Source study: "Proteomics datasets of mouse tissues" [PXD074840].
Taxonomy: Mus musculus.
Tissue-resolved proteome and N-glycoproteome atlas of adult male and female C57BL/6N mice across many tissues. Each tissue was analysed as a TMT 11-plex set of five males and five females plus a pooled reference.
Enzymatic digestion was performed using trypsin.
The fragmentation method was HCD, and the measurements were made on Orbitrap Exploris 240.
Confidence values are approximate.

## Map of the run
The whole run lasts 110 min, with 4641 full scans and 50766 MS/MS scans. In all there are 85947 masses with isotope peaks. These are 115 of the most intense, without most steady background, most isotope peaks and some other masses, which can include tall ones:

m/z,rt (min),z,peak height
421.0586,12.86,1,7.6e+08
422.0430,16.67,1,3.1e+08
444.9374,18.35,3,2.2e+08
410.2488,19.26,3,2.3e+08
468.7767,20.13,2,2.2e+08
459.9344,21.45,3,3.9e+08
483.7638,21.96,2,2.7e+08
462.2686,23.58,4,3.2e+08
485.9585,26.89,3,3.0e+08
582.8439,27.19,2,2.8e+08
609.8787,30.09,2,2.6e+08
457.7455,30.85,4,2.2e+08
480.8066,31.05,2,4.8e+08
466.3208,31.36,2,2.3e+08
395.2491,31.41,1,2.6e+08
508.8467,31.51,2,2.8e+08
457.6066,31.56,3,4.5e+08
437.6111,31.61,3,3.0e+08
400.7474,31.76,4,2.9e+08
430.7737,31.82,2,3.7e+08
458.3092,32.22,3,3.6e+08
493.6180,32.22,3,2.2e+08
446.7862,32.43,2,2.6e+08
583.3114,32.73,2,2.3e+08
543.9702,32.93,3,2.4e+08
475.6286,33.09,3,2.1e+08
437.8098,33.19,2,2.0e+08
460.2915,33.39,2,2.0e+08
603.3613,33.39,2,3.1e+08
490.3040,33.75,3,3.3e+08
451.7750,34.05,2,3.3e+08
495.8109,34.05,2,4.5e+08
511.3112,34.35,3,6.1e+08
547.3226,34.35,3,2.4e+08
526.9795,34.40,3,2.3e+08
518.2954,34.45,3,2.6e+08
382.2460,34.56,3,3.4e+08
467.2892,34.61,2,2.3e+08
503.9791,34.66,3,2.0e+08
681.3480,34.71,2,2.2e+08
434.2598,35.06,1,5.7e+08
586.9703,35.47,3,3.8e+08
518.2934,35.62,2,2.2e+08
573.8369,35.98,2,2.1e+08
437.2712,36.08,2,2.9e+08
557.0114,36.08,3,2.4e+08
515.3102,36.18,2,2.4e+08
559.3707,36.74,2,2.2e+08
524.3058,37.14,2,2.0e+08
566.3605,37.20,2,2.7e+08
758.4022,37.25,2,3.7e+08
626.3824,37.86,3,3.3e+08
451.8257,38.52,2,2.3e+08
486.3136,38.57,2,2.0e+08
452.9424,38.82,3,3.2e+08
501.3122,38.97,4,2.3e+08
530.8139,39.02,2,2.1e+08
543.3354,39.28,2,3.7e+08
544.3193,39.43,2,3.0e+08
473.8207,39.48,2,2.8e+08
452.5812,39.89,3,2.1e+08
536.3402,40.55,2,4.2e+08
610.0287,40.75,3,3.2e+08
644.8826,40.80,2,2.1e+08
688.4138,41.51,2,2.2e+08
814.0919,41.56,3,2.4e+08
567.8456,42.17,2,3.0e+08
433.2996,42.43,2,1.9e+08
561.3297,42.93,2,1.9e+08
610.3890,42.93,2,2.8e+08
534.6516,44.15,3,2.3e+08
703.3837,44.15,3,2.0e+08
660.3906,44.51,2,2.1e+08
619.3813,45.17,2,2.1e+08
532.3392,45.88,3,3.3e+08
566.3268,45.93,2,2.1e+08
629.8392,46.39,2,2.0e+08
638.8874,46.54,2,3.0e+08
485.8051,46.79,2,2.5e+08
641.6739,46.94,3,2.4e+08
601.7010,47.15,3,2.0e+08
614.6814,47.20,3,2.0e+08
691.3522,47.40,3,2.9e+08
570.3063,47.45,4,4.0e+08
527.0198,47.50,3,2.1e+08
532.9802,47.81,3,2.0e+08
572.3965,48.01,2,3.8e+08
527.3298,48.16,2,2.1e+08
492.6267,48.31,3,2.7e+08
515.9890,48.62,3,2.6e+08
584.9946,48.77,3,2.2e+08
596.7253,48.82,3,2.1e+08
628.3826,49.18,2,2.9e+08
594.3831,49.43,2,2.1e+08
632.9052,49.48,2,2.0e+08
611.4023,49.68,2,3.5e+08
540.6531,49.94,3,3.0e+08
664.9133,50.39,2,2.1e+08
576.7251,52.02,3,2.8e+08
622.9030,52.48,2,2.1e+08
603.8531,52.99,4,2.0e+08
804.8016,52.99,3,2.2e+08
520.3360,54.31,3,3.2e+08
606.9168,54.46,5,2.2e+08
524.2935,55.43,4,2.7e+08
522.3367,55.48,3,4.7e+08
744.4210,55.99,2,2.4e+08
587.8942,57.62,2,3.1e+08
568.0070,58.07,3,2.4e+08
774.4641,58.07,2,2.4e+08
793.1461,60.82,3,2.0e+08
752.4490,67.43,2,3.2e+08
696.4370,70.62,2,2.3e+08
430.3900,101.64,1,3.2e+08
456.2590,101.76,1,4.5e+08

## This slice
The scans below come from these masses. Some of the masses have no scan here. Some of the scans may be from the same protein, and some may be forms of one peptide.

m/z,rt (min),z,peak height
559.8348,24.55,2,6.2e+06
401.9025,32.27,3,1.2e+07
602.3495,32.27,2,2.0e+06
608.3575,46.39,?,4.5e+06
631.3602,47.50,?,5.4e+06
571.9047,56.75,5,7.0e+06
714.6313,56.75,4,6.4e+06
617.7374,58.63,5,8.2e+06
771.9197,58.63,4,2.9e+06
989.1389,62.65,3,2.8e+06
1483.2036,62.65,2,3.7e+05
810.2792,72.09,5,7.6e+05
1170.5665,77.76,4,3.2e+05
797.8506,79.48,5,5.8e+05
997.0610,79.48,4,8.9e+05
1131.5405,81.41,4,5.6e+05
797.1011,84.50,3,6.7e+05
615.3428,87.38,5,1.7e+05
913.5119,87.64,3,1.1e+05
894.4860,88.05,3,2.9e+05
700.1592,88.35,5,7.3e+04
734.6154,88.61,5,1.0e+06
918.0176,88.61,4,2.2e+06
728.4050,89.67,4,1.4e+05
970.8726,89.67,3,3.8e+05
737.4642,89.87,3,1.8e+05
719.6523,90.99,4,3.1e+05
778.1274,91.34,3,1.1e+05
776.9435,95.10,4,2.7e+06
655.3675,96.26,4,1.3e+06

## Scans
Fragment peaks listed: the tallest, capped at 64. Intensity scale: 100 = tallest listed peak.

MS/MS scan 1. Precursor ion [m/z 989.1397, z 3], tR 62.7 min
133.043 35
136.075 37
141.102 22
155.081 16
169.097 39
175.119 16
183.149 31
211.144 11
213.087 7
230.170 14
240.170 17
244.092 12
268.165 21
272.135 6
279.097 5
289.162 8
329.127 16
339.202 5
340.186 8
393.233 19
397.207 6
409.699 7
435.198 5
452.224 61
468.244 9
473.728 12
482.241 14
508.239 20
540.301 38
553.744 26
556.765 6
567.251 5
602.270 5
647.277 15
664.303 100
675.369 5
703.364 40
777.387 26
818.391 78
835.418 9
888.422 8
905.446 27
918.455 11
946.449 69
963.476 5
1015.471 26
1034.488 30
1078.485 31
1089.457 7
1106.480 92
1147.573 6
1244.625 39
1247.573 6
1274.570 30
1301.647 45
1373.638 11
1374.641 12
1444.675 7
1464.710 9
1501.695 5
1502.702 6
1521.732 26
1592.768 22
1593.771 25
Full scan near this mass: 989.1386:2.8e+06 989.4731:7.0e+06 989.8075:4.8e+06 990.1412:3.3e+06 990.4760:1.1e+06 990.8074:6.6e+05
Match: (tmt)-YFYDQC(cam)PAVAGYGPIEQLPDYNR
Probability: 99%
Protein: Cytochrome b-c1 complex subunit 1, mitochondrial (Uqcrc1, Q9CZ13)
What each peak is: 133.043 = C(cam) immonium | 136.075 = Y immonium | 141.102 = int. PA-CO | 155.081 = int. GP | 169.097 = int. PA | 175.119 = y1 | 183.149 = int. PI-CO | 211.144 = int. PI | 213.087 = int. PD | 230.170 = whole tag | 244.092 = int. DQ | 268.165 = int. PAV | 272.135 = y2-NH3 | 279.097 = int. YD | 289.162 = y2 | 329.127 = int. C(cam)PA | 339.202 = int. QLP | 340.186 = int. PIE | 393.233 = b1 | 397.207 = int. GPIE | 435.198 = y3-NH3 | 452.224 = y3 | 468.244 = int. PIEQ | 540.301 = b2 | 567.251 = y4 | 647.277 = y5-NH3 | 664.303 = y5 | 675.369 = a3 | 703.364 = b3 | 777.387 = y6 | 818.391 = b4 | 888.422 = y7-NH3 | 905.446 = y7 | 918.455 = a5 | 946.449 = b5 | 1034.488 = y8 | 1078.485 = a6 | 1089.457 = b6-NH3 | 1106.480 = b6 | 1147.573 = y9 | 1244.625 = y10 | 1274.570 = b8 | 1301.647 = y11 | 1373.638 = b9 | 1374.641 = b9 13C | 1444.675 = b10 | 1464.710 = y12 | 1501.695 = b11 | 1502.702 = b11 13C | 1521.732 = y13 | 1592.768 = y14 | 1593.771 = y14 13C

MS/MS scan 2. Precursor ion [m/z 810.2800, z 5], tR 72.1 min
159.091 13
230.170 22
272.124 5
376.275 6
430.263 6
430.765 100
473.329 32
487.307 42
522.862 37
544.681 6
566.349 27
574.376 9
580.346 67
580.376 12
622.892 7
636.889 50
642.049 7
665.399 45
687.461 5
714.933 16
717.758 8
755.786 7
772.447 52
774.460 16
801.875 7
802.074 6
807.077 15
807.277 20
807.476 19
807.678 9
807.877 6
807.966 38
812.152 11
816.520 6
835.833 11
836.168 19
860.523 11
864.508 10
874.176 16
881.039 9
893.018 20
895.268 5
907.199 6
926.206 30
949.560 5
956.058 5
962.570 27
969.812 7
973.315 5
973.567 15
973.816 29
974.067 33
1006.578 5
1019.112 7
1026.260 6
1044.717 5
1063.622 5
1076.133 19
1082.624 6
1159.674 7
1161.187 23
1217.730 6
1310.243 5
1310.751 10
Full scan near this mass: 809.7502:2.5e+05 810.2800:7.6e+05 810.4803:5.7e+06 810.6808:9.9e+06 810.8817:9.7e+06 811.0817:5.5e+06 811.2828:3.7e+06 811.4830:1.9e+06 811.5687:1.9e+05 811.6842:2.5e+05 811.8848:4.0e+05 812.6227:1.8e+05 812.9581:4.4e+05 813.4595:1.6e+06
Match: no confident match

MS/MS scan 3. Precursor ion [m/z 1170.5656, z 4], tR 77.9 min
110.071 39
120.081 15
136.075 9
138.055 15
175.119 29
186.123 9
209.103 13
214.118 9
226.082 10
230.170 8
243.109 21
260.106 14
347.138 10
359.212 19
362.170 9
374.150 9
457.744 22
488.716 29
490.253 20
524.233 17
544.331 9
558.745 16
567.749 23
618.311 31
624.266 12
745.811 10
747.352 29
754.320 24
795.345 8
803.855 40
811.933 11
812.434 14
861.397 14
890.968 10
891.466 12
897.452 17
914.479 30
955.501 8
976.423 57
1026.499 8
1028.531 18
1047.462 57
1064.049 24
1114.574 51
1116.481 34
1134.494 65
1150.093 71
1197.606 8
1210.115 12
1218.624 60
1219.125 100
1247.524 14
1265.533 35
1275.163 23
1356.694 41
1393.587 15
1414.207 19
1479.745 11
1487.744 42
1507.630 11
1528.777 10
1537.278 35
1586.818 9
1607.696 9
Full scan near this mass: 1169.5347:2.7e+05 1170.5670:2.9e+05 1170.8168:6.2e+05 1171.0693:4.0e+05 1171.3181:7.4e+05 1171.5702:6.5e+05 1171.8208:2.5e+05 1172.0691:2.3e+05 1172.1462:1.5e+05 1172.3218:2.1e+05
Match: (tmt)-EMQENDASMQNVVFDYLHATAFQGTPLAQAVEGPSENVRR
Probability: 99%
Protein: Cytochrome b-c1 complex subunit 1, mitochondrial (Uqcrc1, Q9CZ13)
What each peak is: 110.071 = H immonium | 120.081 = F immonium | 136.075 = Y immonium | 175.119 = y1 | 186.123 = int. NV-CO | 209.103 = int. HA | 214.118 = int. NV | 230.170 = whole tag | 243.109 = int. QN | 260.106 = int. MQ | 347.138 = int. SMQ | 359.212 = b1 | 362.170 = int. VFD | 374.150 = int. MQN | 457.744 = y8++ | 490.253 = b2 | 544.331 = y4 | 618.311 = b3 | 747.352 = b4 | 811.933 = y15++ | 812.434 = y15++ 13C | 861.397 = b5 | 890.968 = y17++ | 891.466 = y17++ 13C | 897.452 = y8-NH3 | 914.479 = y8 | 976.423 = b6 | 1026.499 = y9-NH3 | 1028.531 = y19++ | 1047.462 = b7 | 1064.049 = y20++ | 1114.574 = y21++ | 1116.481 = b8-H2O | 1134.494 = b8 | 1150.093 = y22++ | 1210.115 = y23-NH3++ | 1218.624 = y23++ | 1219.125 = y23++ 13C | 1247.524 = b9-H2O | 1265.533 = b9 | 1275.163 = y24++ | 1356.694 = y25++ | 1393.587 = b10 | 1414.207 = y26++ | 1487.744 = y27++ | 1507.630 = b11 | 1537.278 = y28++ | 1586.818 = y29++

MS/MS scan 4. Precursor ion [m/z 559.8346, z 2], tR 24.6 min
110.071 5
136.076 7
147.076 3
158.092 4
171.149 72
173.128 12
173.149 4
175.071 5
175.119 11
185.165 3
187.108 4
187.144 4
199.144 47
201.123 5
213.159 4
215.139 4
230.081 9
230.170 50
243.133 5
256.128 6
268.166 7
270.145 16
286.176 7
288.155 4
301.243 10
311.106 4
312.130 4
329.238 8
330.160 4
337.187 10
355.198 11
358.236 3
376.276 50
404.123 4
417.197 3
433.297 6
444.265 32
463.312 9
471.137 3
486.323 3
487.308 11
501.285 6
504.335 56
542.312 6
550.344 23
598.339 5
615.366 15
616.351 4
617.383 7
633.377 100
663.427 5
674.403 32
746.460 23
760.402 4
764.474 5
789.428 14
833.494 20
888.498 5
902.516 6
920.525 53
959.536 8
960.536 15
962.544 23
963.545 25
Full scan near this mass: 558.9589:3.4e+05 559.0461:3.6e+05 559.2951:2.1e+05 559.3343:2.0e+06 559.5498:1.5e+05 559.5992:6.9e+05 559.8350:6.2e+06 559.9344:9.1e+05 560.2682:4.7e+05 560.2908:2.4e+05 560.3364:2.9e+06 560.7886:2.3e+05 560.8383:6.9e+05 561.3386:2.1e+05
Match: VVSSIEQK(tmt)
Probability: 99%
Protein: 14-3-3 protein zeta/delta (Ywhaz, P63101)
What each peak is: 147.076 = int. SS-CO | 171.149 = a2 | 173.128 = int. SI-CO | 175.071 = int. SS | 187.108 = int. VS | 199.144 = b2 | 201.123 = int. SI | 215.139 = int. IE-CO | 230.170 = whole tag | 243.133 = int. IE | 268.166 = b3-H2O | 270.145 = int. SSI-H2O | 286.176 = b3 | 288.155 = int. SSI | 355.198 = b4-H2O | 376.276 = y1 | 417.197 = int. SSIE | 486.323 = y2-H2O | 487.308 = y2-NH3 | 504.335 = y2 | 615.366 = y3-H2O | 616.351 = y3-NH3 | 633.377 = y3 | 746.460 = y4 | 833.494 = y5 | 902.516 = y6-H2O | 920.525 = y6

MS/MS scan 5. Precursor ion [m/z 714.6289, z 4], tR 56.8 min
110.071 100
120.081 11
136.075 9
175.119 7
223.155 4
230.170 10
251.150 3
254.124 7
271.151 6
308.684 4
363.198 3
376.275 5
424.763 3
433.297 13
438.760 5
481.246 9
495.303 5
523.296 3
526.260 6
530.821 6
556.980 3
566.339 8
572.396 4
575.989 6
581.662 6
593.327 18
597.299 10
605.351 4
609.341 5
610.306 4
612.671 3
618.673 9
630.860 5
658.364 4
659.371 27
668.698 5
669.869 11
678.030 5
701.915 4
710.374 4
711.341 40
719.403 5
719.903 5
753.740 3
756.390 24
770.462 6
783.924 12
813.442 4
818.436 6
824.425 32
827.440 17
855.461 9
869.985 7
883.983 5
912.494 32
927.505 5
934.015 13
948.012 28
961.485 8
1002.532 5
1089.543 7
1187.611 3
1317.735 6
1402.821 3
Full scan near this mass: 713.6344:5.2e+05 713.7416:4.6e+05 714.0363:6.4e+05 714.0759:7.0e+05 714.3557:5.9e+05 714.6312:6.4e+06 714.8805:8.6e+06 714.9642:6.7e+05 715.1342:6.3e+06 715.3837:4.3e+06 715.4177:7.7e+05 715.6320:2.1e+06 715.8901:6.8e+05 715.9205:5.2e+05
Match: NRPGNALEK(tmt)EVESIGAHLNAYSTR
Probability: 99%
Protein: Cytochrome b-c1 complex subunit 1, mitochondrial (Uqcrc1, Q9CZ13)
What each peak is: 110.071 = H immonium | 136.075 = Y immonium | 175.119 = y1 | 223.155 = int. HL-CO | 230.170 = whole tag | 251.150 = int. HL | 254.124 = b2-NH3 | 271.151 = b2 | 363.198 = y3 | 481.246 = y8++ | 526.260 = y4 | 597.299 = y5 | 605.351 = b9++ | 610.306 = b6 | 668.698 = y16+++ | 669.869 = b10++ | 678.030 = b17+++ | 710.374 = p-NH3++++ | 711.341 = y6 | 719.403 = b11++ | 719.903 = b11++ 13C | 753.740 = b19+++ | 783.924 = b12++ | 818.436 = b13-H2O++ | 824.425 = y7 | 827.440 = b13++ | 883.983 = b14++ | 912.494 = b15++ | 948.012 = b16++ | 961.485 = y8 | 1002.532 = y16++ | 1089.543 = y10

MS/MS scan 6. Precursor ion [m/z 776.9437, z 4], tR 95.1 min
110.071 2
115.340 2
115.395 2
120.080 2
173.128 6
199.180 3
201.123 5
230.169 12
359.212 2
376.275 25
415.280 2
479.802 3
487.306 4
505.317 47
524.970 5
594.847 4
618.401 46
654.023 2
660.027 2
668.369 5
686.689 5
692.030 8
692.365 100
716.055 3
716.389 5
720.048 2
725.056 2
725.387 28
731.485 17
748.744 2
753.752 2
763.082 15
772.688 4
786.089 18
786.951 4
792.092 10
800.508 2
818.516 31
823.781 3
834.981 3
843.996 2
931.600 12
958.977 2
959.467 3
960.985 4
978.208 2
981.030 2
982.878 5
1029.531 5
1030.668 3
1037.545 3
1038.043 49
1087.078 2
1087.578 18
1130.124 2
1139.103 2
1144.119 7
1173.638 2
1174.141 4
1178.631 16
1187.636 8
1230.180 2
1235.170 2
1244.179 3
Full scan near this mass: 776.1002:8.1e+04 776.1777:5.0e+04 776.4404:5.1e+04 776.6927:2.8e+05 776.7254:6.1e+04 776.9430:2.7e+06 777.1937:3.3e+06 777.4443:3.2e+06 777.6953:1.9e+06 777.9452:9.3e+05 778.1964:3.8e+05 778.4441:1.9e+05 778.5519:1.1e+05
Match: (tmt)-EK(tmt)IETELRDIC(cam)NDVLSLLEK(tmt)
Probability: 99%
Protein: 14-3-3 protein zeta/delta (Ywhaz, P63101)
What each peak is: 173.128 = int. LS-CO | 201.123 = int. LS | 230.169 = whole tag | 359.212 = b1 | 376.275 = y1 | 415.280 = b3++ | 479.802 = b4++ | 487.306 = y2-H2O | 505.317 = y2 | 524.970 = b9+++ | 594.847 = b6++ | 618.401 = y3 | 654.023 = b12+++ | 692.365 = b13+++ | 716.389 = y16+++ | 725.387 = b14+++ | 731.485 = y4 | 763.082 = b15+++ | 772.688 = p-NH3++++ | 786.951 = b9++ | 792.092 = b16+++ | 800.508 = y5-H2O | 818.516 = y5 | 834.981 = b10-NH3++ | 931.600 = y6 | 1029.531 = b13-NH3++ | 1030.668 = y7 | 1038.043 = b13++ | 1087.578 = b14++ | 1144.119 = b15++ | 1178.631 = b16-H2O++ | 1187.636 = b16++ | 1235.170 = b17-H2O++ | 1244.179 = b17++

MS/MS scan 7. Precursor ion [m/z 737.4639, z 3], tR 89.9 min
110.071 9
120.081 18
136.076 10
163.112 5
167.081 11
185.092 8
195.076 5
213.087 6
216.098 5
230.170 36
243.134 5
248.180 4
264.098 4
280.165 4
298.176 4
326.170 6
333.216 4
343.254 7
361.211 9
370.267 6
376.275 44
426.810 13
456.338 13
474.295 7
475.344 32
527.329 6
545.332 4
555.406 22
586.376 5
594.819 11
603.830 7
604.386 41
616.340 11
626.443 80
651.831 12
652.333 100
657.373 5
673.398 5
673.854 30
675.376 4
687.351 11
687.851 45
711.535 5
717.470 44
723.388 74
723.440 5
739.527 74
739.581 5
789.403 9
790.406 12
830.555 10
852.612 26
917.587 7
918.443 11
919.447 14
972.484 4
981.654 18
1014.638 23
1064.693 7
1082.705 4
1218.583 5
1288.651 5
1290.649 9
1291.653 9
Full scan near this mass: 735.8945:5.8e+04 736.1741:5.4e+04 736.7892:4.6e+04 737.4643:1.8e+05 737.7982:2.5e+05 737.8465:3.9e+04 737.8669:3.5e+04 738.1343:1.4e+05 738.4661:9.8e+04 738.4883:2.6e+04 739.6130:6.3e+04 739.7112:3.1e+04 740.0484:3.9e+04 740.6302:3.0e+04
Match: (tmt)-IIVAILETNPSILEVK(tmt)
Probability: 99%
Protein: Rab11 family-interacting protein 3 (Rab11fip3, Q8CHD8)
What each peak is: 167.081 = int. PS-H2O | 185.092 = int. PS | 216.098 = int. TN | 230.170 = whole tag | 243.134 = int. LE | 280.165 = int. PSI-H2O | 298.176 = int. PSI | 343.254 = b1 | 376.275 = y1 | 456.338 = b2 | 475.344 = y2 | 555.406 = b3 | 586.376 = y3-H2O | 604.386 = y3 | 626.443 = b4 | 711.535 = a5 | 717.470 = y4 | 739.527 = b5 | 830.555 = y5 | 852.612 = b6 | 917.587 = y6 | 981.654 = b7 | 1014.638 = y7 | 1064.693 = b8-H2O | 1082.705 = b8

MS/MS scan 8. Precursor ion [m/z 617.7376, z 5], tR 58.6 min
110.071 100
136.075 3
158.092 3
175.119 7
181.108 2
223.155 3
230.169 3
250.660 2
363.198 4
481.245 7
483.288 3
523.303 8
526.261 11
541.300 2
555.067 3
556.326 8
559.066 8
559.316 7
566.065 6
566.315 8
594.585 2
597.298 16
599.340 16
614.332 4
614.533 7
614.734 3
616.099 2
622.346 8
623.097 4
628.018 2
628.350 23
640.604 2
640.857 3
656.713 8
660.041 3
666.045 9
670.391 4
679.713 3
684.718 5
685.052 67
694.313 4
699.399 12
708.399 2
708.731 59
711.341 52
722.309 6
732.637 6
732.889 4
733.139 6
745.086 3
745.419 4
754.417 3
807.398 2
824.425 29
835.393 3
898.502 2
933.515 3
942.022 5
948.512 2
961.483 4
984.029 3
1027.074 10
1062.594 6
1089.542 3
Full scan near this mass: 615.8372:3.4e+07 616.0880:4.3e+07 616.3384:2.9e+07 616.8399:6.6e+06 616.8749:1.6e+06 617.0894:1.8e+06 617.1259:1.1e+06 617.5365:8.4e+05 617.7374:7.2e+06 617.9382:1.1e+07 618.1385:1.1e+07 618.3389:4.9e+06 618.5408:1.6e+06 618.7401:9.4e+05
Compared with scan 5, the neutral mass is about 229.17 Da heavier. Shared peaks include that scan's y3, y4, y5, y6, y7, y8, y8++ and y10. Moved by the same mass, divided by the ion's charge: that scan's b12++ to 898.502, b13++ to 942.022, b15++ to 1027.074, b16++ to 1062.594, b17+++ to 754.417.
Match: (tmt)-NRPGNALEK(tmt)EVESIGAHLNAYSTR
Probability: 99%
Protein: Cytochrome b-c1 complex subunit 1, mitochondrial (Uqcrc1, Q9CZ13)
What each peak is: 110.071 = H immonium | 136.075 = Y immonium | 158.092 = y1-NH3 | 175.119 = y1 | 230.169 = whole tag | 250.660 = b2++ | 363.198 = y3 | 481.245 = y8++ | 483.288 = b2-NH3 | 523.303 = b10+++ | 526.261 = y4 | 541.300 = b8++ | 556.326 = b11+++ | 597.298 = y5 | 599.340 = b12+++ | 614.332 = p-NH3^5 | 614.533 = p-NH3^5 13C | 614.734 = p-NH3^5 13C2 | 628.350 = b13+++ | 666.045 = b14+++ | 685.052 = b15+++ | 694.313 = y6-NH3 | 708.731 = b16+++ | 711.341 = y6 | 754.417 = b17+++ | 807.398 = y7-NH3 | 824.425 = y7 | 898.502 = b12++ | 933.515 = b13-NH3++ | 942.022 = b13++ | 961.483 = y8 | 1027.074 = b15++ | 1062.594 = b16++ | 1089.542 = y10

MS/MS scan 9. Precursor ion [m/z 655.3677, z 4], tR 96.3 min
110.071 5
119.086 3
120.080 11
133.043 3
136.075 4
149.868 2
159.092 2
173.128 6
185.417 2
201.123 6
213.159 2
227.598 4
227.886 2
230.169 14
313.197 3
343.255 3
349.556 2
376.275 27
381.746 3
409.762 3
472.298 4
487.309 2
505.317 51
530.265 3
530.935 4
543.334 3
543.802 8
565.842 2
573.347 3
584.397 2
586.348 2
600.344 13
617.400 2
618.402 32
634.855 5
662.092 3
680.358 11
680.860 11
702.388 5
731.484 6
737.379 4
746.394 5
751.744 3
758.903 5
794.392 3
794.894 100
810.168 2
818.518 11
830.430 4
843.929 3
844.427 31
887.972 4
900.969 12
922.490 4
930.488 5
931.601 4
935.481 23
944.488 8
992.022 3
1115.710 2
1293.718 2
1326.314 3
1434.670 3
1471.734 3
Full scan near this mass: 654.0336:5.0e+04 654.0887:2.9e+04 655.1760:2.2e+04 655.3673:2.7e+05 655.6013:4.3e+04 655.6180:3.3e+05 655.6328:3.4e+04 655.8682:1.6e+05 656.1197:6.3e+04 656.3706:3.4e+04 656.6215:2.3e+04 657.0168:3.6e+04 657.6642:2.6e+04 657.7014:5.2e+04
Relative to scan 6, this peptide measures about 486.30 Da lighter. The peaks in common include that scan's y1, y2, y3, y4, y5 and y6. Shifted by that mass, divided by the ion's charge: scan 6's b9++ to 543.802 (b7++ here), b13++ to 794.894 (b11++ here), b14++ to 844.427 (b12++ here), b15++ to 900.969 (b13++ here), b16++ to 944.488 (b14++ here).
Match: (tmt)-IETELRDIC(cam)NDVLSLLEK(tmt)
Probability: 99%
Protein: 14-3-3 protein zeta/delta (Ywhaz, P63101)
What each peak is: 133.043 = C(cam) immonium | 173.128 = int. LS-CO | 201.123 = int. LS | 213.159 = int. VL | 230.169 = whole tag | 343.255 = b1 | 376.275 = y1 | 409.762 = y5++ | 472.298 = b2 | 487.309 = y2-H2O | 505.317 = y2 | 543.802 = b7++ | 573.347 = b3 | 600.344 = b8++ | 618.402 = y3 | 680.358 = b9++ | 680.860 = b9++ 13C | 702.388 = b4 | 731.484 = y4 | 737.379 = b10++ | 794.894 = b11++ | 818.518 = y5 | 844.427 = b12++ | 900.969 = b13++ | 931.601 = y6 | 935.481 = b14-H2O++ | 944.488 = b14++ | 992.022 = b15-H2O++

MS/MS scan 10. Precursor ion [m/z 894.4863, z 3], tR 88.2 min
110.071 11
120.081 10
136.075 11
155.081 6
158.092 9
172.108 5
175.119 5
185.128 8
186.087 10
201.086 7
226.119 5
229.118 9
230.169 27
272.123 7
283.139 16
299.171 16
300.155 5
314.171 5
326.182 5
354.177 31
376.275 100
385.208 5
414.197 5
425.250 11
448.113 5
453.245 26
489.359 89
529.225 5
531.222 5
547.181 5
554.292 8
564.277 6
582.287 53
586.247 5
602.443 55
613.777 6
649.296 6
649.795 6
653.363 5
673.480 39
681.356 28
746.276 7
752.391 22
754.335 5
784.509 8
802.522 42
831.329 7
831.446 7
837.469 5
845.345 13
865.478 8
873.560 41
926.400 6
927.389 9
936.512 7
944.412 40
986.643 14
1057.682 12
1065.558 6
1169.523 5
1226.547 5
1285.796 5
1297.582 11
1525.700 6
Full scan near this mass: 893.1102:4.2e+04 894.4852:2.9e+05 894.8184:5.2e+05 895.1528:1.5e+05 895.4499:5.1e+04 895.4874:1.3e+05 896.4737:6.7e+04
Match: NAIDDGC(cam)VVPGAGAVEVALAEALIK(tmt)
Probability: 99%
Protein: T-complex protein 1 subunit zeta (Cct6a, P80317)
What each peak is: 155.081 = int. PG | 158.092 = a2 | 185.128 = int. AI | 186.087 = b2 | 201.086 = int. AE | 226.119 = int. PGA | 229.118 = int. ID | 230.169 = whole tag | 272.123 = int. AEA | 283.139 = int. PGAG | 299.171 = b3 | 300.155 = int. AID | 314.171 = int. LAE | 354.177 = int. PGAGA | 376.275 = y1 | 385.208 = int. ALAE | 414.197 = b4 | 448.113 = int. DDGC(cam) | 453.245 = int. PGAGAV | 489.359 = y2 | 529.225 = b5 | 586.247 = b6 | 602.443 = y3 | 673.480 = y4 | 746.276 = b7 | 784.509 = y5-H2O | 802.522 = y5 | 845.345 = b8 | 873.560 = y6 | 926.400 = b9-H2O | 927.389 = b9-NH3 | 944.412 = b9 | 986.643 = y7 | 1057.682 = y8 | 1169.523 = b12 | 1226.547 = b13 | 1285.796 = y10 | 1297.582 = b14 | 1525.700 = b16

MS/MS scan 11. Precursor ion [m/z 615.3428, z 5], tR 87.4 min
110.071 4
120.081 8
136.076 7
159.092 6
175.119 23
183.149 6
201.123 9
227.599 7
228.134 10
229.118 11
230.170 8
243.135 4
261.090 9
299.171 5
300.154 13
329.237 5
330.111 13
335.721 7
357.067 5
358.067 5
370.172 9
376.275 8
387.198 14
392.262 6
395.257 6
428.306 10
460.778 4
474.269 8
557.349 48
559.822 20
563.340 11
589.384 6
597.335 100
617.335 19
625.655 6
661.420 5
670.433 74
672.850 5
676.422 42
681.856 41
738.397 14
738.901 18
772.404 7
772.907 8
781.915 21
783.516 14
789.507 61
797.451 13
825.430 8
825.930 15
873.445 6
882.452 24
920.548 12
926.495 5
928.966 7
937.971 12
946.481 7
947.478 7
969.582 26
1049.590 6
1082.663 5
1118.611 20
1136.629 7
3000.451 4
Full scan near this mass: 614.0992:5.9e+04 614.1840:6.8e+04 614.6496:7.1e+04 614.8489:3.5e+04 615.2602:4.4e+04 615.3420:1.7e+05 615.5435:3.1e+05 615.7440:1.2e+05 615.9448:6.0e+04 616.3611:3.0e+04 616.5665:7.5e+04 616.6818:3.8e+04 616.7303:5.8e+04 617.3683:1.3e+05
Match: (tmt)-VVELLADIVQNSSLEDSQIEK(tmt)ER
Probability: 99%
Protein: Cytochrome b-c1 complex subunit 1, mitochondrial (Uqcrc1, Q9CZ13)
What each peak is: 175.119 = y1 | 201.123 = int. SL | 228.134 = int. VQ | 229.118 = int. VE | 230.170 = whole tag | 243.135 = int. EL | 300.154 = int. LAD | 329.237 = b1 | 428.306 = b2 | 557.349 = b3 | 559.822 = y7++ | 617.335 = y8++ | 661.420 = y3 | 670.433 = b4 | 672.850 = y9-H2O++ | 681.856 = y9++ | 738.397 = y10++ | 738.901 = y10++ 13C | 772.907 = y11-H2O++ | 781.915 = y11++ | 783.516 = b5 | 825.430 = y12++ | 825.930 = y12++ 13C | 873.445 = y13-H2O++ | 882.452 = y13++ | 937.971 = y14-NH3++ | 946.481 = y14++ | 969.582 = b7 | 1082.663 = b8
Probably co-isolated: (tmt)-FVSILMESIPLPDR (3+), giving 387.198 = y3 | 563.340 = b3 | 597.335 = y5 | 676.422 = b4 | 789.507 = b5 | 797.451 = y7 | 920.548 = b6 | 926.495 = y8 | 1049.590 = b7

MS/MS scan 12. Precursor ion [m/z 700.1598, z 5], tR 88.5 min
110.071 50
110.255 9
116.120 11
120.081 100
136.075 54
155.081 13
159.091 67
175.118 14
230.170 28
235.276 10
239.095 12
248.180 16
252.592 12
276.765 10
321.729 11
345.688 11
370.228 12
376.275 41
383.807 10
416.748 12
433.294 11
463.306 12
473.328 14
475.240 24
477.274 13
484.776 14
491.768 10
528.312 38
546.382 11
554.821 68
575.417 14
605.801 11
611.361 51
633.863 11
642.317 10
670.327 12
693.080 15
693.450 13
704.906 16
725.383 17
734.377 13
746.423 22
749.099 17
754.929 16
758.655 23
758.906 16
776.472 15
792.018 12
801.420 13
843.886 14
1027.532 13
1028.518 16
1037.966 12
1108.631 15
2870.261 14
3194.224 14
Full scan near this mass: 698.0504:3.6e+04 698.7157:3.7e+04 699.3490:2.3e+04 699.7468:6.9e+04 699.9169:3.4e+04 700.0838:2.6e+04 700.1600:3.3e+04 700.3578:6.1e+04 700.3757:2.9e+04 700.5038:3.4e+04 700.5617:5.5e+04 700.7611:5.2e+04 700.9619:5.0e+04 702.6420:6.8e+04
Match: (tmt)-RPVYSLYIWTFGVNMTEAAVEDLHHYR
Probability: 90%
Protein: Phosphatidylserine decarboxylase proenzyme, mitochondrial (Pisd, Q8BSF4)
What each peak is: 110.071 = H immonium | 120.081 = F immonium | 136.075 = Y immonium | 159.091 = W immonium | 175.118 = y1 | 230.170 = whole tag | 416.748 = b5++ | 475.240 = y3 | 554.821 = b7++ | 605.801 = y10++ | 611.361 = b8++ | 670.327 = y11++ | 725.383 = y5 | 754.929 = b10++ | 1108.631 = b7

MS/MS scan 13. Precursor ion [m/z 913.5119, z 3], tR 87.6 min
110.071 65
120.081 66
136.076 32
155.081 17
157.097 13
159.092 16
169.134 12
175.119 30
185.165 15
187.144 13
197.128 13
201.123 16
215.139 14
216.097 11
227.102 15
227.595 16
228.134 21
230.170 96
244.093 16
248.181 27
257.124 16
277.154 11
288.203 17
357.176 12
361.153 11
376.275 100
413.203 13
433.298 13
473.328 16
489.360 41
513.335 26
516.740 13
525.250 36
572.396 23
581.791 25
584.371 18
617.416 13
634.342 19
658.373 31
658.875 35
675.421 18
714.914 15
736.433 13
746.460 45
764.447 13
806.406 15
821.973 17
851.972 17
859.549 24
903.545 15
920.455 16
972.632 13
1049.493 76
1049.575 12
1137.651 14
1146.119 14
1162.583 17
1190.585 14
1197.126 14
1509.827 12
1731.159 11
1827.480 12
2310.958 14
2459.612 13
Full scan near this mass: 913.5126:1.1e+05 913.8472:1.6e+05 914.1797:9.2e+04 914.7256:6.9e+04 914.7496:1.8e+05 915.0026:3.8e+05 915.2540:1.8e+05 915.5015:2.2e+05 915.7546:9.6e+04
Match: (tmt)-TTGSTENEILTVQYLLEQIK(tmt)
Probability: 99%
Protein: Endoplasmic reticulum metallopeptidase 1 (Ermp1, Q3UVK0)
What each peak is: 136.076 = Y immonium | 230.170 = whole tag | 357.176 = int. NEI | 376.275 = y1 | 489.360 = y2 | 617.416 = y3 | 746.460 = y4 | 806.406 = b6 | 859.549 = y5 | 920.455 = b7 | 972.632 = y6 | 1049.493 = b8 | 1162.583 = b9

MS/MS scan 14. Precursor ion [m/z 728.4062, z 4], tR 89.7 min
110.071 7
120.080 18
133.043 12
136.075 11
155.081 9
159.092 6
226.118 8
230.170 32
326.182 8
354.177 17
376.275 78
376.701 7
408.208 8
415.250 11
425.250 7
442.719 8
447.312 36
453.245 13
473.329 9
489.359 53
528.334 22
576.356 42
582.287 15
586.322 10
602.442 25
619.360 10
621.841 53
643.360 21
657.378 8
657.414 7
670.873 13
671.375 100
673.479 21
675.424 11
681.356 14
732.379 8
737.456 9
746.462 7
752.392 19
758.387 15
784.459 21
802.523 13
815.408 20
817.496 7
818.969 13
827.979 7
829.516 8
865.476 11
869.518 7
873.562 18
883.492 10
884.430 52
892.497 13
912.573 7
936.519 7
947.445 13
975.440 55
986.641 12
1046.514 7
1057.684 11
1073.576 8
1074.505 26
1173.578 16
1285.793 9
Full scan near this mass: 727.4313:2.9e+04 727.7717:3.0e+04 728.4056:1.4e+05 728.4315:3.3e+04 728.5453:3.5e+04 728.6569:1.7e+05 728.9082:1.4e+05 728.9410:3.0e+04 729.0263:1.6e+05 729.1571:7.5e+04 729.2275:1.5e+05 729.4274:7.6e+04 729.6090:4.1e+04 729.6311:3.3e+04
Against scan 10, the neutral mass is about 229.16 Da heavier. Shared peaks include that scan's y2, y3, y4, y5, y6, y7, y8 and y10. Moved by the same mass: that scan's b2 to 415.250, b3 to 528.334, b4 to 643.360, b5 to 758.387, b6 to 815.408.
Match: (tmt)-NAIDDGC(cam)VVPGAGAVEVALAEALIK(tmt)
Probability: 99%
Protein: T-complex protein 1 subunit zeta (Cct6a, P80317)
What each peak is: 133.043 = C(cam) immonium | 226.118 = int. PGA | 230.170 = whole tag | 354.177 = int. PGAGA | 376.275 = y1 | 415.250 = b2 | 453.245 = int. PGAGAV | 489.359 = y2 | 528.334 = b3 | 602.442 = y3 | 643.360 = b4 | 673.479 = y4 | 758.387 = b5 | 802.523 = y5 | 815.408 = b6 | 869.518 = y16++ | 873.562 = y6 | 947.445 = a7 | 975.440 = b7 | 986.641 = y7 | 1046.514 = a8 | 1057.684 = y8 | 1074.505 = b8 | 1173.578 = b9 | 1285.793 = y10
Probably co-isolated: (tmt)-YK(tmt)EEYAVLISEAQAIK(tmt)ADLAAVEAK(tmt) (5+), giving 447.312 = y2 | 576.356 = y3 | 675.424 = y4 | 746.462 = y5 | 817.496 = y6

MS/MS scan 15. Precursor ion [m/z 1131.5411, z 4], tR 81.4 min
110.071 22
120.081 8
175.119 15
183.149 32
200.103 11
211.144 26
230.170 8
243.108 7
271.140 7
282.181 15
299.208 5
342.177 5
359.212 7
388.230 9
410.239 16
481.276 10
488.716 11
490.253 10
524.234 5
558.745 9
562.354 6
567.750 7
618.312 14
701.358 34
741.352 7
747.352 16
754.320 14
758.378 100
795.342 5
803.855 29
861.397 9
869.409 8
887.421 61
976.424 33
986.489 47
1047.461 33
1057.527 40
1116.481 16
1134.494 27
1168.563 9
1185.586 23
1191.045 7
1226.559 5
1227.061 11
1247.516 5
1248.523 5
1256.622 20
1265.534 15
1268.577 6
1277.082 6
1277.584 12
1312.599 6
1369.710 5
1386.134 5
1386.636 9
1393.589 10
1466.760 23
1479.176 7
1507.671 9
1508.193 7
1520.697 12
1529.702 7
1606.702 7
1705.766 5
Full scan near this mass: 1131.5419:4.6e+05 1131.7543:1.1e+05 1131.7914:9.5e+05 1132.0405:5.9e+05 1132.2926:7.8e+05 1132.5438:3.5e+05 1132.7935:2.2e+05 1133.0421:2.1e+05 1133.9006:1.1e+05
Compared with scan 3, the neutral mass is about 156.10 Da lighter. Shared peaks include that scan's b4, b5, b6, b7, b8, b9, b10 and y1. Shifted by that mass: that scan's y4 to 388.230 (y3 here), y8 to 758.378 (y7 here).
Match: (tmt)-EMQENDASMQNVVFDYLHATAFQGTPLAQAVEGPSENVR
Probability: 99%
Protein: Cytochrome b-c1 complex subunit 1, mitochondrial (Uqcrc1, Q9CZ13)
What each peak is: 110.071 = H immonium | 120.081 = F immonium | 175.119 = y1 | 183.149 = int. PL-CO | 200.103 = int. AQ | 211.144 = int. PL | 230.170 = whole tag | 243.108 = int. QN | 271.140 = int. AQA | 282.181 = int. PLA | 342.177 = y6-H2O++ | 359.212 = b1 | 388.230 = y3 | 410.239 = int. PLAQ | 481.276 = int. PLAQA | 490.253 = b2 | 618.312 = b3 | 701.358 = y6 | 741.352 = y7-NH3 | 747.352 = b4 | 758.378 = y7 | 861.397 = b5 | 869.409 = y8-H2O | 887.421 = y8 | 976.424 = b6 | 986.489 = y9 | 1047.461 = b7 | 1057.527 = y10 | 1116.481 = b8-H2O | 1134.494 = b8 | 1168.563 = y11-NH3 | 1185.586 = y11 | 1191.045 = b18++ | 1226.559 = b19++ | 1227.061 = b19++ 13C | 1247.516 = b9-H2O | 1248.523 = b9-H2O 13C | 1256.622 = y12 | 1265.534 = b9 | 1268.577 = b20-NH3++ | 1277.082 = b20++ | 1277.584 = b20++ 13C | 1312.599 = b21++ | 1369.710 = y13 | 1386.134 = b22++ | 1386.636 = b22++ 13C | 1393.589 = b10 | 1466.760 = y14 | 1520.697 = b25-NH3++ | 1606.702 = b12 | 1705.766 = b13

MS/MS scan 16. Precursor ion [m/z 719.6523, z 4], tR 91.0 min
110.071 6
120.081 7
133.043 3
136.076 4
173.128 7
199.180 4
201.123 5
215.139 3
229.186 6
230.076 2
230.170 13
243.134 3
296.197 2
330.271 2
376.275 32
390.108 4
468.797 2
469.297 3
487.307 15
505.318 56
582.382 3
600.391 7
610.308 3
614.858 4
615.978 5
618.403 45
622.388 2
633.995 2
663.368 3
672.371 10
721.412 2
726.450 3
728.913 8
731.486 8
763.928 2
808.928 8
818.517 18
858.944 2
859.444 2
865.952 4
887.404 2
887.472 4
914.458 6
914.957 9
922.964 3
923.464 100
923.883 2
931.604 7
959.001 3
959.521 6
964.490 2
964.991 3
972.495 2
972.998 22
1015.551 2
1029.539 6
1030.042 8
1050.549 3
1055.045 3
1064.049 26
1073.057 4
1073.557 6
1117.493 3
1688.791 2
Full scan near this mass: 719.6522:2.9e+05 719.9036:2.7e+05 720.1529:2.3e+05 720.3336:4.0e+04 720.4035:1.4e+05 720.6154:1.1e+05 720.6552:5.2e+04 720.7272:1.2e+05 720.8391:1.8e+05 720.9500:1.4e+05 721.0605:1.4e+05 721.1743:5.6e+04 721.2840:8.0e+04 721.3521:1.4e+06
Compared with scan 6, the neutral mass is about 229.17 Da lighter. Shared peaks include scan 6's y1, y2, y3, y4, y5 and y6. Moved by the same mass, divided by the ion's charge: scan 6's b9++ to 672.371, b13++ to 923.464, b13+++ to 615.978, b14++ to 972.998, b15++ to 1029.539.
Match: EK(tmt)IETELRDIC(cam)NDVLSLLEK(tmt)
Probability: 99%
Protein: 14-3-3 protein zeta/delta (Ywhaz, P63101)
What each peak is: 133.043 = C(cam) immonium | 173.128 = int. LS-CO | 201.123 = int. LS | 215.139 = int. IE-CO | 230.076 = int. ND | 230.170 = whole tag | 243.134 = int. IE | 376.275 = y1 | 390.108 = int. C(cam)ND | 469.297 = b2-H2O | 487.307 = b2 | 505.318 = y2 | 582.382 = b3-H2O | 600.391 = b3 | 614.858 = b8++ | 615.978 = b13+++ | 618.403 = y3 | 663.368 = b9-H2O++ | 672.371 = b9++ | 728.913 = b10++ | 731.486 = y4 | 808.928 = b11++ | 818.517 = y5 | 865.952 = b12++ | 914.458 = b13-H2O++ | 914.957 = b13-NH3++ | 923.464 = b13++ | 931.604 = y6 | 959.521 = b6 | 964.490 = b14-NH3++ | 964.991 = b14-NH3++ 13C | 972.998 = b14++ | 1029.539 = b15++ | 1030.042 = b15++ 13C | 1064.049 = b16-H2O++ | 1073.057 = b16++ | 1073.557 = b16++ 13C

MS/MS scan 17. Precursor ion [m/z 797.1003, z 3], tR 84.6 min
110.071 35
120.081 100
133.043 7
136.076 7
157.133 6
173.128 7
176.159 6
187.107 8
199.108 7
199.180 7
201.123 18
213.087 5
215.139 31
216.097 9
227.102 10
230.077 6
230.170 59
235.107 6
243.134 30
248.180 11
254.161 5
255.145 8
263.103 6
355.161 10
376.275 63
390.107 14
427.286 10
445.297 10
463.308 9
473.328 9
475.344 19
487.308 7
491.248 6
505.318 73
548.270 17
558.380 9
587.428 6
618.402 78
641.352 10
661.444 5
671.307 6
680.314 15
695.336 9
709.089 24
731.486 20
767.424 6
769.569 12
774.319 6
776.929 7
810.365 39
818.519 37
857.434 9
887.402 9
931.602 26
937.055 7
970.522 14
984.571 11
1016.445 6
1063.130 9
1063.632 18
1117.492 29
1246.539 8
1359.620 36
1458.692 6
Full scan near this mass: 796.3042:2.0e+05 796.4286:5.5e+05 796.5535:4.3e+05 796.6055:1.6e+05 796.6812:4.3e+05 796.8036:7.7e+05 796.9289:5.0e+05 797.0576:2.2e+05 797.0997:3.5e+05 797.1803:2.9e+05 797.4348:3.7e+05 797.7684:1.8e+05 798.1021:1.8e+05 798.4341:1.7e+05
Relative to scan 9, the neutral mass is about 229.16 Da lighter. Shared peaks include scan 9's y1, y2, y3, y4, y5 and y6. Moved by the same mass, divided by the ion's charge: that scan's b2 to 243.134, b11++ to 680.314.
Match: IETELRDIC(cam)NDVLSLLEK(tmt)
Probability: 99%
Protein: 14-3-3 protein zeta/delta (Ywhaz, P63101)
What each peak is: 133.043 = C(cam) immonium | 173.128 = int. LS-CO | 201.123 = int. LS | 215.139 = a2 | 230.077 = int. ND | 230.170 = whole tag | 243.134 = b2 | 376.275 = y1 | 390.107 = int. C(cam)ND | 487.308 = y2-H2O | 505.318 = y2 | 618.402 = y3 | 671.307 = b11-H2O++ | 680.314 = b11++ | 731.486 = y4 | 818.519 = y5 | 857.434 = b7 | 931.602 = y6 | 970.522 = b8 | 1359.620 = b11 | 1458.692 = b12

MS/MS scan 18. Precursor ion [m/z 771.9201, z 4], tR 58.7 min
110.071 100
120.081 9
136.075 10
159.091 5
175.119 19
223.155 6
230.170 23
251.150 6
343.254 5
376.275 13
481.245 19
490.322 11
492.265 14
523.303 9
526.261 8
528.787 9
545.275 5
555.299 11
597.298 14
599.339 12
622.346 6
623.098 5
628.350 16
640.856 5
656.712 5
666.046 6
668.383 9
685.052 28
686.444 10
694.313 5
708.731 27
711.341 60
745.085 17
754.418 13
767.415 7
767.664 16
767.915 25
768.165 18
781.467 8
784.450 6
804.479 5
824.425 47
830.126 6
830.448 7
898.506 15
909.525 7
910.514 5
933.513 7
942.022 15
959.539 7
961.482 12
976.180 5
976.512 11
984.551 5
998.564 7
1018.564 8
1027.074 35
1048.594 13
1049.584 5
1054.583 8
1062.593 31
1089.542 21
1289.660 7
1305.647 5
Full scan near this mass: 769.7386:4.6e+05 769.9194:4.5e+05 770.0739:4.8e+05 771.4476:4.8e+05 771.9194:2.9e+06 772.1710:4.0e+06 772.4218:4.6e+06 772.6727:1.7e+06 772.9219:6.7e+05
Same neutral mass as scan 8, at another charge and at about the same time. Shared peaks include scan 8's y1, y4, y5, y6, y7, y8, y8++ and y10.
Match: (tmt)-NRPGNALEK(tmt)EVESIGAHLNAYSTR
Probability: 90%
Protein: Cytochrome b-c1 complex subunit 1, mitochondrial (Uqcrc1, Q9CZ13)
What each peak is: 110.071 = H immonium | 136.075 = Y immonium | 175.119 = y1 | 223.155 = int. HL-CO | 230.170 = whole tag | 251.150 = int. HL | 481.245 = y8++ | 523.303 = b10+++ | 526.261 = y4 | 545.275 = y10++ | 597.298 = y5 | 599.339 = b12+++ | 628.350 = b13+++ | 666.046 = b14+++ | 685.052 = b15+++ | 694.313 = y6-NH3 | 708.731 = b16+++ | 711.341 = y6 | 754.418 = b17+++ | 767.415 = p-H2O++++ | 767.664 = p-NH3++++ | 767.915 = p-NH3++++ 13C | 768.165 = p-NH3++++ 13C2 | 784.450 = b10++ | 824.425 = y7 | 830.126 = b19+++ | 898.506 = b12++ | 933.513 = b13-NH3++ | 942.022 = b13++ | 961.482 = y8 | 998.564 = b14++ | 1018.564 = b15-NH3++ | 1027.074 = b15++ | 1062.593 = b16++ | 1089.542 = y10 | 1289.660 = y12

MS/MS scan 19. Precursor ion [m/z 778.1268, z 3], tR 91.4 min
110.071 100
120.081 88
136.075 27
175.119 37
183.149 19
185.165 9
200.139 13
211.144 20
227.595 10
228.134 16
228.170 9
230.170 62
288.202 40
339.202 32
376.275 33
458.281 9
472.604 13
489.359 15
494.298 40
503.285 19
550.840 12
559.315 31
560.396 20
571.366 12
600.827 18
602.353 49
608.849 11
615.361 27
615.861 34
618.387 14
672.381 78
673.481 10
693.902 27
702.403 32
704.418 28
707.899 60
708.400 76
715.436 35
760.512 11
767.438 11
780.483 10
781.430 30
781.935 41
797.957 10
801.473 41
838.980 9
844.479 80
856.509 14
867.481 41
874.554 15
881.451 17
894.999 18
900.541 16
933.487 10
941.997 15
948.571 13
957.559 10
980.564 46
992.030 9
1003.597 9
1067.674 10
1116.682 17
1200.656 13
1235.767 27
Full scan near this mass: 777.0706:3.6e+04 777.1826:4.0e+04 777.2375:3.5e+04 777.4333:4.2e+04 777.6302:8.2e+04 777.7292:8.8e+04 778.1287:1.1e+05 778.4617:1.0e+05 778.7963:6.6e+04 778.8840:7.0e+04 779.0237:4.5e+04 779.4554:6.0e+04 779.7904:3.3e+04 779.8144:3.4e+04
Match: (tmt)-VFVEYIHVLENSLALK(tmt)
Probability: 99%
Protein: Major urinary protein 20 (Mup20, Q5FW60)
What each peak is: 110.071 = H immonium | 120.081 = F immonium | 136.075 = Y immonium | 230.170 = whole tag | 376.275 = y1 | 489.359 = y2 | 559.315 = b7++ | 560.396 = y3 | 608.849 = b8++ | 673.481 = y4 | 704.418 = b4 | 760.512 = y5 | 867.481 = b5 | 874.554 = y6 | 980.564 = b6 | 1003.597 = y7 | 1116.682 = y8

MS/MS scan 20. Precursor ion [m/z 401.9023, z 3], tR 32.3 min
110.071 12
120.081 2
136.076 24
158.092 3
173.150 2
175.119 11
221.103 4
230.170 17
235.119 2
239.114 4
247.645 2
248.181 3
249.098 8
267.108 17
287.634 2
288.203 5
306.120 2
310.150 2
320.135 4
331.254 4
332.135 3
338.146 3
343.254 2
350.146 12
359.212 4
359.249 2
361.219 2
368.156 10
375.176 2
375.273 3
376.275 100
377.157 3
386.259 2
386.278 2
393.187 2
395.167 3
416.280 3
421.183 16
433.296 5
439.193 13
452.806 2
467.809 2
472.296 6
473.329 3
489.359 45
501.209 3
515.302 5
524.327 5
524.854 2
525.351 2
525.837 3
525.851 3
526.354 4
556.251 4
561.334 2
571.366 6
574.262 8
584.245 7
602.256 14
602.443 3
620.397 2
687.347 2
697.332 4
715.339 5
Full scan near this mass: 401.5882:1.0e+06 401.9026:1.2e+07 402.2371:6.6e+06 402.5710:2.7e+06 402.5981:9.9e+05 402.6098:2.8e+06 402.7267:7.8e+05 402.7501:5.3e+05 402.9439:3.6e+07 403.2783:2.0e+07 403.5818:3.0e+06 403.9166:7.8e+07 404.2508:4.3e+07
Match: EHTAYLIK(tmt)
Probability: 99%
Protein: Cytochrome b-c1 complex subunit 1, mitochondrial (Uqcrc1, Q9CZ13)
What each peak is: 110.071 = H immonium | 136.076 = Y immonium | 230.170 = whole tag | 239.114 = a2 | 249.098 = b2-H2O | 267.108 = b2 | 310.150 = int. HTA | 350.146 = b3-H2O | 359.249 = y1-NH3 | 368.156 = b3 | 376.275 = y1 | 421.183 = b4-H2O | 439.193 = b4 | 489.359 = y2 | 574.262 = a5 | 584.245 = b5-H2O | 602.256 = b5 | 602.443 = y3 | 687.347 = a6 | 697.332 = b6-H2O | 715.339 = b6

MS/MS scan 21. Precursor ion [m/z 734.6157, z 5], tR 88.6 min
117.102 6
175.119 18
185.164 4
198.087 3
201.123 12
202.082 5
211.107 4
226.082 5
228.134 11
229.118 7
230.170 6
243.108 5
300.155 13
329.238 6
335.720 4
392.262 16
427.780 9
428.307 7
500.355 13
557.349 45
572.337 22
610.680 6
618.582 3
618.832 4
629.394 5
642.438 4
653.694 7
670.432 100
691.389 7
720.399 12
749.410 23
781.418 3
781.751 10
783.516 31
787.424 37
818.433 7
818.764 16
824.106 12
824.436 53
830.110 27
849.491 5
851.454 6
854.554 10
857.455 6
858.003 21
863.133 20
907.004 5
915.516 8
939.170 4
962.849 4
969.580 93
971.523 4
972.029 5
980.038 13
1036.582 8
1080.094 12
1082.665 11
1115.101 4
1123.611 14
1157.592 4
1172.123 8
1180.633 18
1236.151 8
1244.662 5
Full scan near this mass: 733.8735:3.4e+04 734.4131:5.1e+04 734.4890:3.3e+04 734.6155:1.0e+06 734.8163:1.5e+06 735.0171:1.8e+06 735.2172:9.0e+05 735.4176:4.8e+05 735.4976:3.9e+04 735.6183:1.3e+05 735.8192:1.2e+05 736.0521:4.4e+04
Against scan 11, the neutral mass is about 596.36 Da heavier. Recurring here: that scan's b1, b2, b3, b4, b5, b7, b8 and y1. Moved by the same mass, divided by the ion's charge: that scan's y7++ to 858.003 (y12++ here), y8++ to 915.516 (y13++ here), y9++ to 980.038 (y14++ here), y10++ to 1036.582 (y15++ here), y11++ to 1080.094 (y16++ here).
Match: (tmt)-VVELLADIVQNSSLEDSQIEK(tmt)ERDVILR
Probability: 99%
Protein: Cytochrome b-c1 complex subunit 1, mitochondrial (Uqcrc1, Q9CZ13)
What each peak is: 175.119 = y1 | 201.123 = int. SL | 202.082 = int. NS | 211.107 = int. VE-H2O | 228.134 = int. VQ | 229.118 = int. VE | 230.170 = whole tag | 243.108 = int. QN | 300.155 = int. LAD | 329.238 = b1 | 428.307 = b2 | 500.355 = y4 | 557.349 = b3 | 572.337 = y12+++ | 610.680 = y13+++ | 629.394 = y8++ | 642.438 = a4 | 653.694 = y14+++ | 670.432 = b4 | 691.389 = y15+++ | 720.399 = y16+++ | 749.410 = y17+++ | 783.516 = b5 | 787.424 = y18+++ | 830.110 = y19+++ | 849.491 = y12-NH3++ | 854.554 = b6 | 858.003 = y12++ | 863.133 = y20+++ | 907.004 = y13-NH3++ | 915.516 = y13++ | 939.170 = y22+++ | 962.849 = y23+++ | 969.580 = b7 | 971.523 = y14-NH3++ | 972.029 = y14-NH3++ 13C | 980.038 = y14++ | 1036.582 = y15++ | 1080.094 = y16++ | 1082.665 = b8 | 1115.101 = y17-NH3++ | 1123.611 = y17++ | 1172.123 = y18-NH3++ | 1180.633 = y18++ | 1236.151 = y19-NH3++ | 1244.662 = y19++

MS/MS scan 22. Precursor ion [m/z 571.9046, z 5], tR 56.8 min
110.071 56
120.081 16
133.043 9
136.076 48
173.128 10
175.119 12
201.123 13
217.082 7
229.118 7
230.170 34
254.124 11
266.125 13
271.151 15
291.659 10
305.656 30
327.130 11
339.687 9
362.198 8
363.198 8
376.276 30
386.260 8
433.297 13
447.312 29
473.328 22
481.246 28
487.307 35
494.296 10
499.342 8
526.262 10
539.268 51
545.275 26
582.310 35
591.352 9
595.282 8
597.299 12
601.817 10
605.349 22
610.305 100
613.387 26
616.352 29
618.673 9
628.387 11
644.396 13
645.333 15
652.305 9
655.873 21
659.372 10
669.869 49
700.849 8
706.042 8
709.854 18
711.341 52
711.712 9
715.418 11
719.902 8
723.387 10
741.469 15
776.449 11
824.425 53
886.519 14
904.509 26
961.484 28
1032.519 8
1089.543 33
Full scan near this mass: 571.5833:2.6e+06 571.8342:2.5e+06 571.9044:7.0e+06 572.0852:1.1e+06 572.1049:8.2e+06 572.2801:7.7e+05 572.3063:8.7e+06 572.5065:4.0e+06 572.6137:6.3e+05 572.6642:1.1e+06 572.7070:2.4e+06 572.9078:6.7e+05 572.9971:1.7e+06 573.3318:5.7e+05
The same neutral mass as scan 5, at another charge and at about the same time. The peaks in common include that scan's y3, y4, y5, y6, y7, y8, y8++ and y10.
Match: NRPGNALEK(tmt)EVESIGAHLNAYSTR
Probability: 99%
Protein: Cytochrome b-c1 complex subunit 1, mitochondrial (Uqcrc1, Q9CZ13)
What each peak is: 110.071 = H immonium | 136.076 = Y immonium | 173.128 = int. SI-CO | 175.119 = y1 | 201.123 = int. SI | 217.082 = int. ES | 229.118 = int. EV | 230.170 = whole tag | 254.124 = b2-NH3 | 266.125 = int. GAH | 271.151 = b2 | 305.656 = b6++ | 362.198 = b7++ | 363.198 = y3 | 481.246 = y8++ | 487.307 = int. EK(tmt) | 526.262 = y4 | 539.268 = b5 | 545.275 = y10++ | 582.310 = a6 | 597.299 = y5 | 601.817 = y11++ | 605.349 = b9++ | 610.305 = b6 | 616.352 = int. EK(tmt)E | 645.333 = y12++ | 669.869 = b10++ | 700.849 = y13-H2O++ | 709.854 = y13++ | 711.341 = y6 | 711.712 = y17+++ | 715.418 = int. EK(tmt)EV | 723.387 = b7 | 824.425 = y7 | 961.484 = y8 | 1032.519 = y9 | 1089.543 = y10

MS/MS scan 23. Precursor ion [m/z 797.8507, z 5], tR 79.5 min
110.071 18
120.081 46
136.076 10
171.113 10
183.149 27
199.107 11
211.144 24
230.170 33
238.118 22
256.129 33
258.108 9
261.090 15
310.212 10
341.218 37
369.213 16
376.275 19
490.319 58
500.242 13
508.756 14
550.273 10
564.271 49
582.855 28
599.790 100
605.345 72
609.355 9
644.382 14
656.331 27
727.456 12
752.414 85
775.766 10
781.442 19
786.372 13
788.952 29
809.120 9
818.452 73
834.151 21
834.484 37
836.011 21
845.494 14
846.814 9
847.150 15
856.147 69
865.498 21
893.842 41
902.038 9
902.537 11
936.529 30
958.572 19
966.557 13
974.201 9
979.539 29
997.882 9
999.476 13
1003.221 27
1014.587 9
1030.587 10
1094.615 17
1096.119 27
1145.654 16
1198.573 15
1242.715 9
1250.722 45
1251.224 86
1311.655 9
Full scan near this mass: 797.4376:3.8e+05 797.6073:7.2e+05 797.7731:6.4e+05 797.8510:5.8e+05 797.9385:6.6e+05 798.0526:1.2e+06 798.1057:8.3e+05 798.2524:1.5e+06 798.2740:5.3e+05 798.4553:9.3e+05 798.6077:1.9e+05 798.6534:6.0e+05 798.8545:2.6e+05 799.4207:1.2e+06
Match: (tmt)-SIVDYK(tmt)PSLDLLEQQHQLIQEALIFDNK(tmt)
Probability: 99%
Protein: Alpha-actinin-4 (Actn4, P57780)
What each peak is: 110.071 = H immonium | 120.081 = F immonium | 136.076 = Y immonium | 230.170 = whole tag | 258.108 = int. EQ | 376.275 = y1 | 490.319 = y2 | 582.855 = b6++ | 605.345 = y3 | 644.382 = b4 | 752.414 = y4 | 775.766 = b16+++ | 788.952 = b10++ | 818.452 = b17+++ | 845.494 = b11++ | 856.147 = b18+++ | 865.498 = y5 | 893.842 = b19+++ | 902.038 = b12++ | 902.537 = b12++ 13C | 936.529 = b20+++ | 966.557 = b13++ | 979.539 = b21+++ | 1003.221 = b22+++ | 1030.587 = b14++ | 1094.615 = b15++
Probably co-isolated: (tmt)-HLEGMSDQAIMELNLPTGIPIVYELDQNLK(tmt)PTK(tmt)PMR (6+), giving 609.355 = b3 | 958.572 = y6 | 999.476 = b7 | 1198.573 = b9 | 1311.655 = b10

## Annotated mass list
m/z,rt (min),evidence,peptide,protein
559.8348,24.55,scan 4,VVSSIEQK(tmt),Ywhaz
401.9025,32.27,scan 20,EHTAYLIK(tmt),Uqcrc1
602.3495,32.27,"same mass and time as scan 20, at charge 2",EHTAYLIK(tmt),Uqcrc1
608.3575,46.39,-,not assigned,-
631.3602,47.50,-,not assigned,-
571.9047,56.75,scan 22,NRPGNALEK(tmt)EVESIGAHLNAYSTR,Uqcrc1
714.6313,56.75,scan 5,NRPGNALEK(tmt)EVESIGAHLNAYSTR,Uqcrc1
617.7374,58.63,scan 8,(tmt)-NRPGNALEK(tmt)EVESIGAHLNAYSTR,Uqcrc1
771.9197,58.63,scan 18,(tmt)-NRPGNALEK(tmt)EVESIGAHLNAYSTR,Uqcrc1
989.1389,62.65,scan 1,(tmt)-YFYDQC(cam)PAVAGYGPIEQLPDYNR,Uqcrc1
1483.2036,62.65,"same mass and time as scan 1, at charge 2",(tmt)-YFYDQC(cam)PAVAGYGPIEQLPDYNR,Uqcrc1
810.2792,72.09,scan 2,not assigned,-
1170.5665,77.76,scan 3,(tmt)-EMQENDASMQNVVFDYLHATAFQGTPLAQAVEGPSENVRR,Uqcrc1
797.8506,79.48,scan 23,(tmt)-SIVDYK(tmt)PSLDLLEQQHQLIQEALIFDNK(tmt),Actn4
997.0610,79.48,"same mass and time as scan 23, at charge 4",(tmt)-SIVDYK(tmt)PSLDLLEQQHQLIQEALIFDNK(tmt),Actn4
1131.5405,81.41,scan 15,(tmt)-EMQENDASMQNVVFDYLHATAFQGTPLAQAVEGPSENVR,Uqcrc1
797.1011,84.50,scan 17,IETELRDIC(cam)NDVLSLLEK(tmt),Ywhaz
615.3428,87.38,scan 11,(tmt)-VVELLADIVQNSSLEDSQIEK(tmt)ER,Uqcrc1
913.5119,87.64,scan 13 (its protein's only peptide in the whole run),(tmt)-TTGSTENEILTVQYLLEQIK(tmt),Ermp1 (rests on one peptide)
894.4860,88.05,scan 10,NAIDDGC(cam)VVPGAGAVEVALAEALIK(tmt),Cct6a
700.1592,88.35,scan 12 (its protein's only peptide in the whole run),(tmt)-RPVYSLYIWTFGVNMTEAAVEDLHHYR,Pisd (rests on one peptide)
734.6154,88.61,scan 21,(tmt)-VVELLADIVQNSSLEDSQIEK(tmt)ERDVILR,Uqcrc1
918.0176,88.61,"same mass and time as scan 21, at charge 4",(tmt)-VVELLADIVQNSSLEDSQIEK(tmt)ERDVILR,Uqcrc1
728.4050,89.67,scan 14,(tmt)-NAIDDGC(cam)VVPGAGAVEVALAEALIK(tmt),Cct6a
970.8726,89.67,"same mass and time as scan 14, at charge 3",(tmt)-NAIDDGC(cam)VVPGAGAVEVALAEALIK(tmt),Cct6a
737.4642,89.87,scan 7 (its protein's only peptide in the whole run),(tmt)-IIVAILETNPSILEVK(tmt),Rab11fip3 (rests on one peptide)
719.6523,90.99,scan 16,EK(tmt)IETELRDIC(cam)NDVLSLLEK(tmt),Ywhaz
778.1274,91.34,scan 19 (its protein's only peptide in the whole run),(tmt)-VFVEYIHVLENSLALK(tmt),Mup20 (rests on one peptide)
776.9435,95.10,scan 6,(tmt)-EK(tmt)IETELRDIC(cam)NDVLSLLEK(tmt),Ywhaz
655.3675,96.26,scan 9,(tmt)-IETELRDIC(cam)NDVLSLLEK(tmt),Ywhaz

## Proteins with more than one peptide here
- Scans 1, 3, 5, 8, 11, 15, 18, 20, 21 and 22: 7 peptides of Cytochrome b-c1 complex subunit 1, mitochondrial (Uqcrc1, Q9CZ13). These scans cover residues 103-134, 143-210 and 448-470 of its 480 residues.
- Scans 4, 6, 9, 16 and 17: 3 peptides of 14-3-3 protein zeta/delta (Ywhaz, P63101). These scans cover residues 61-68 and 84-103 of its 245 residues.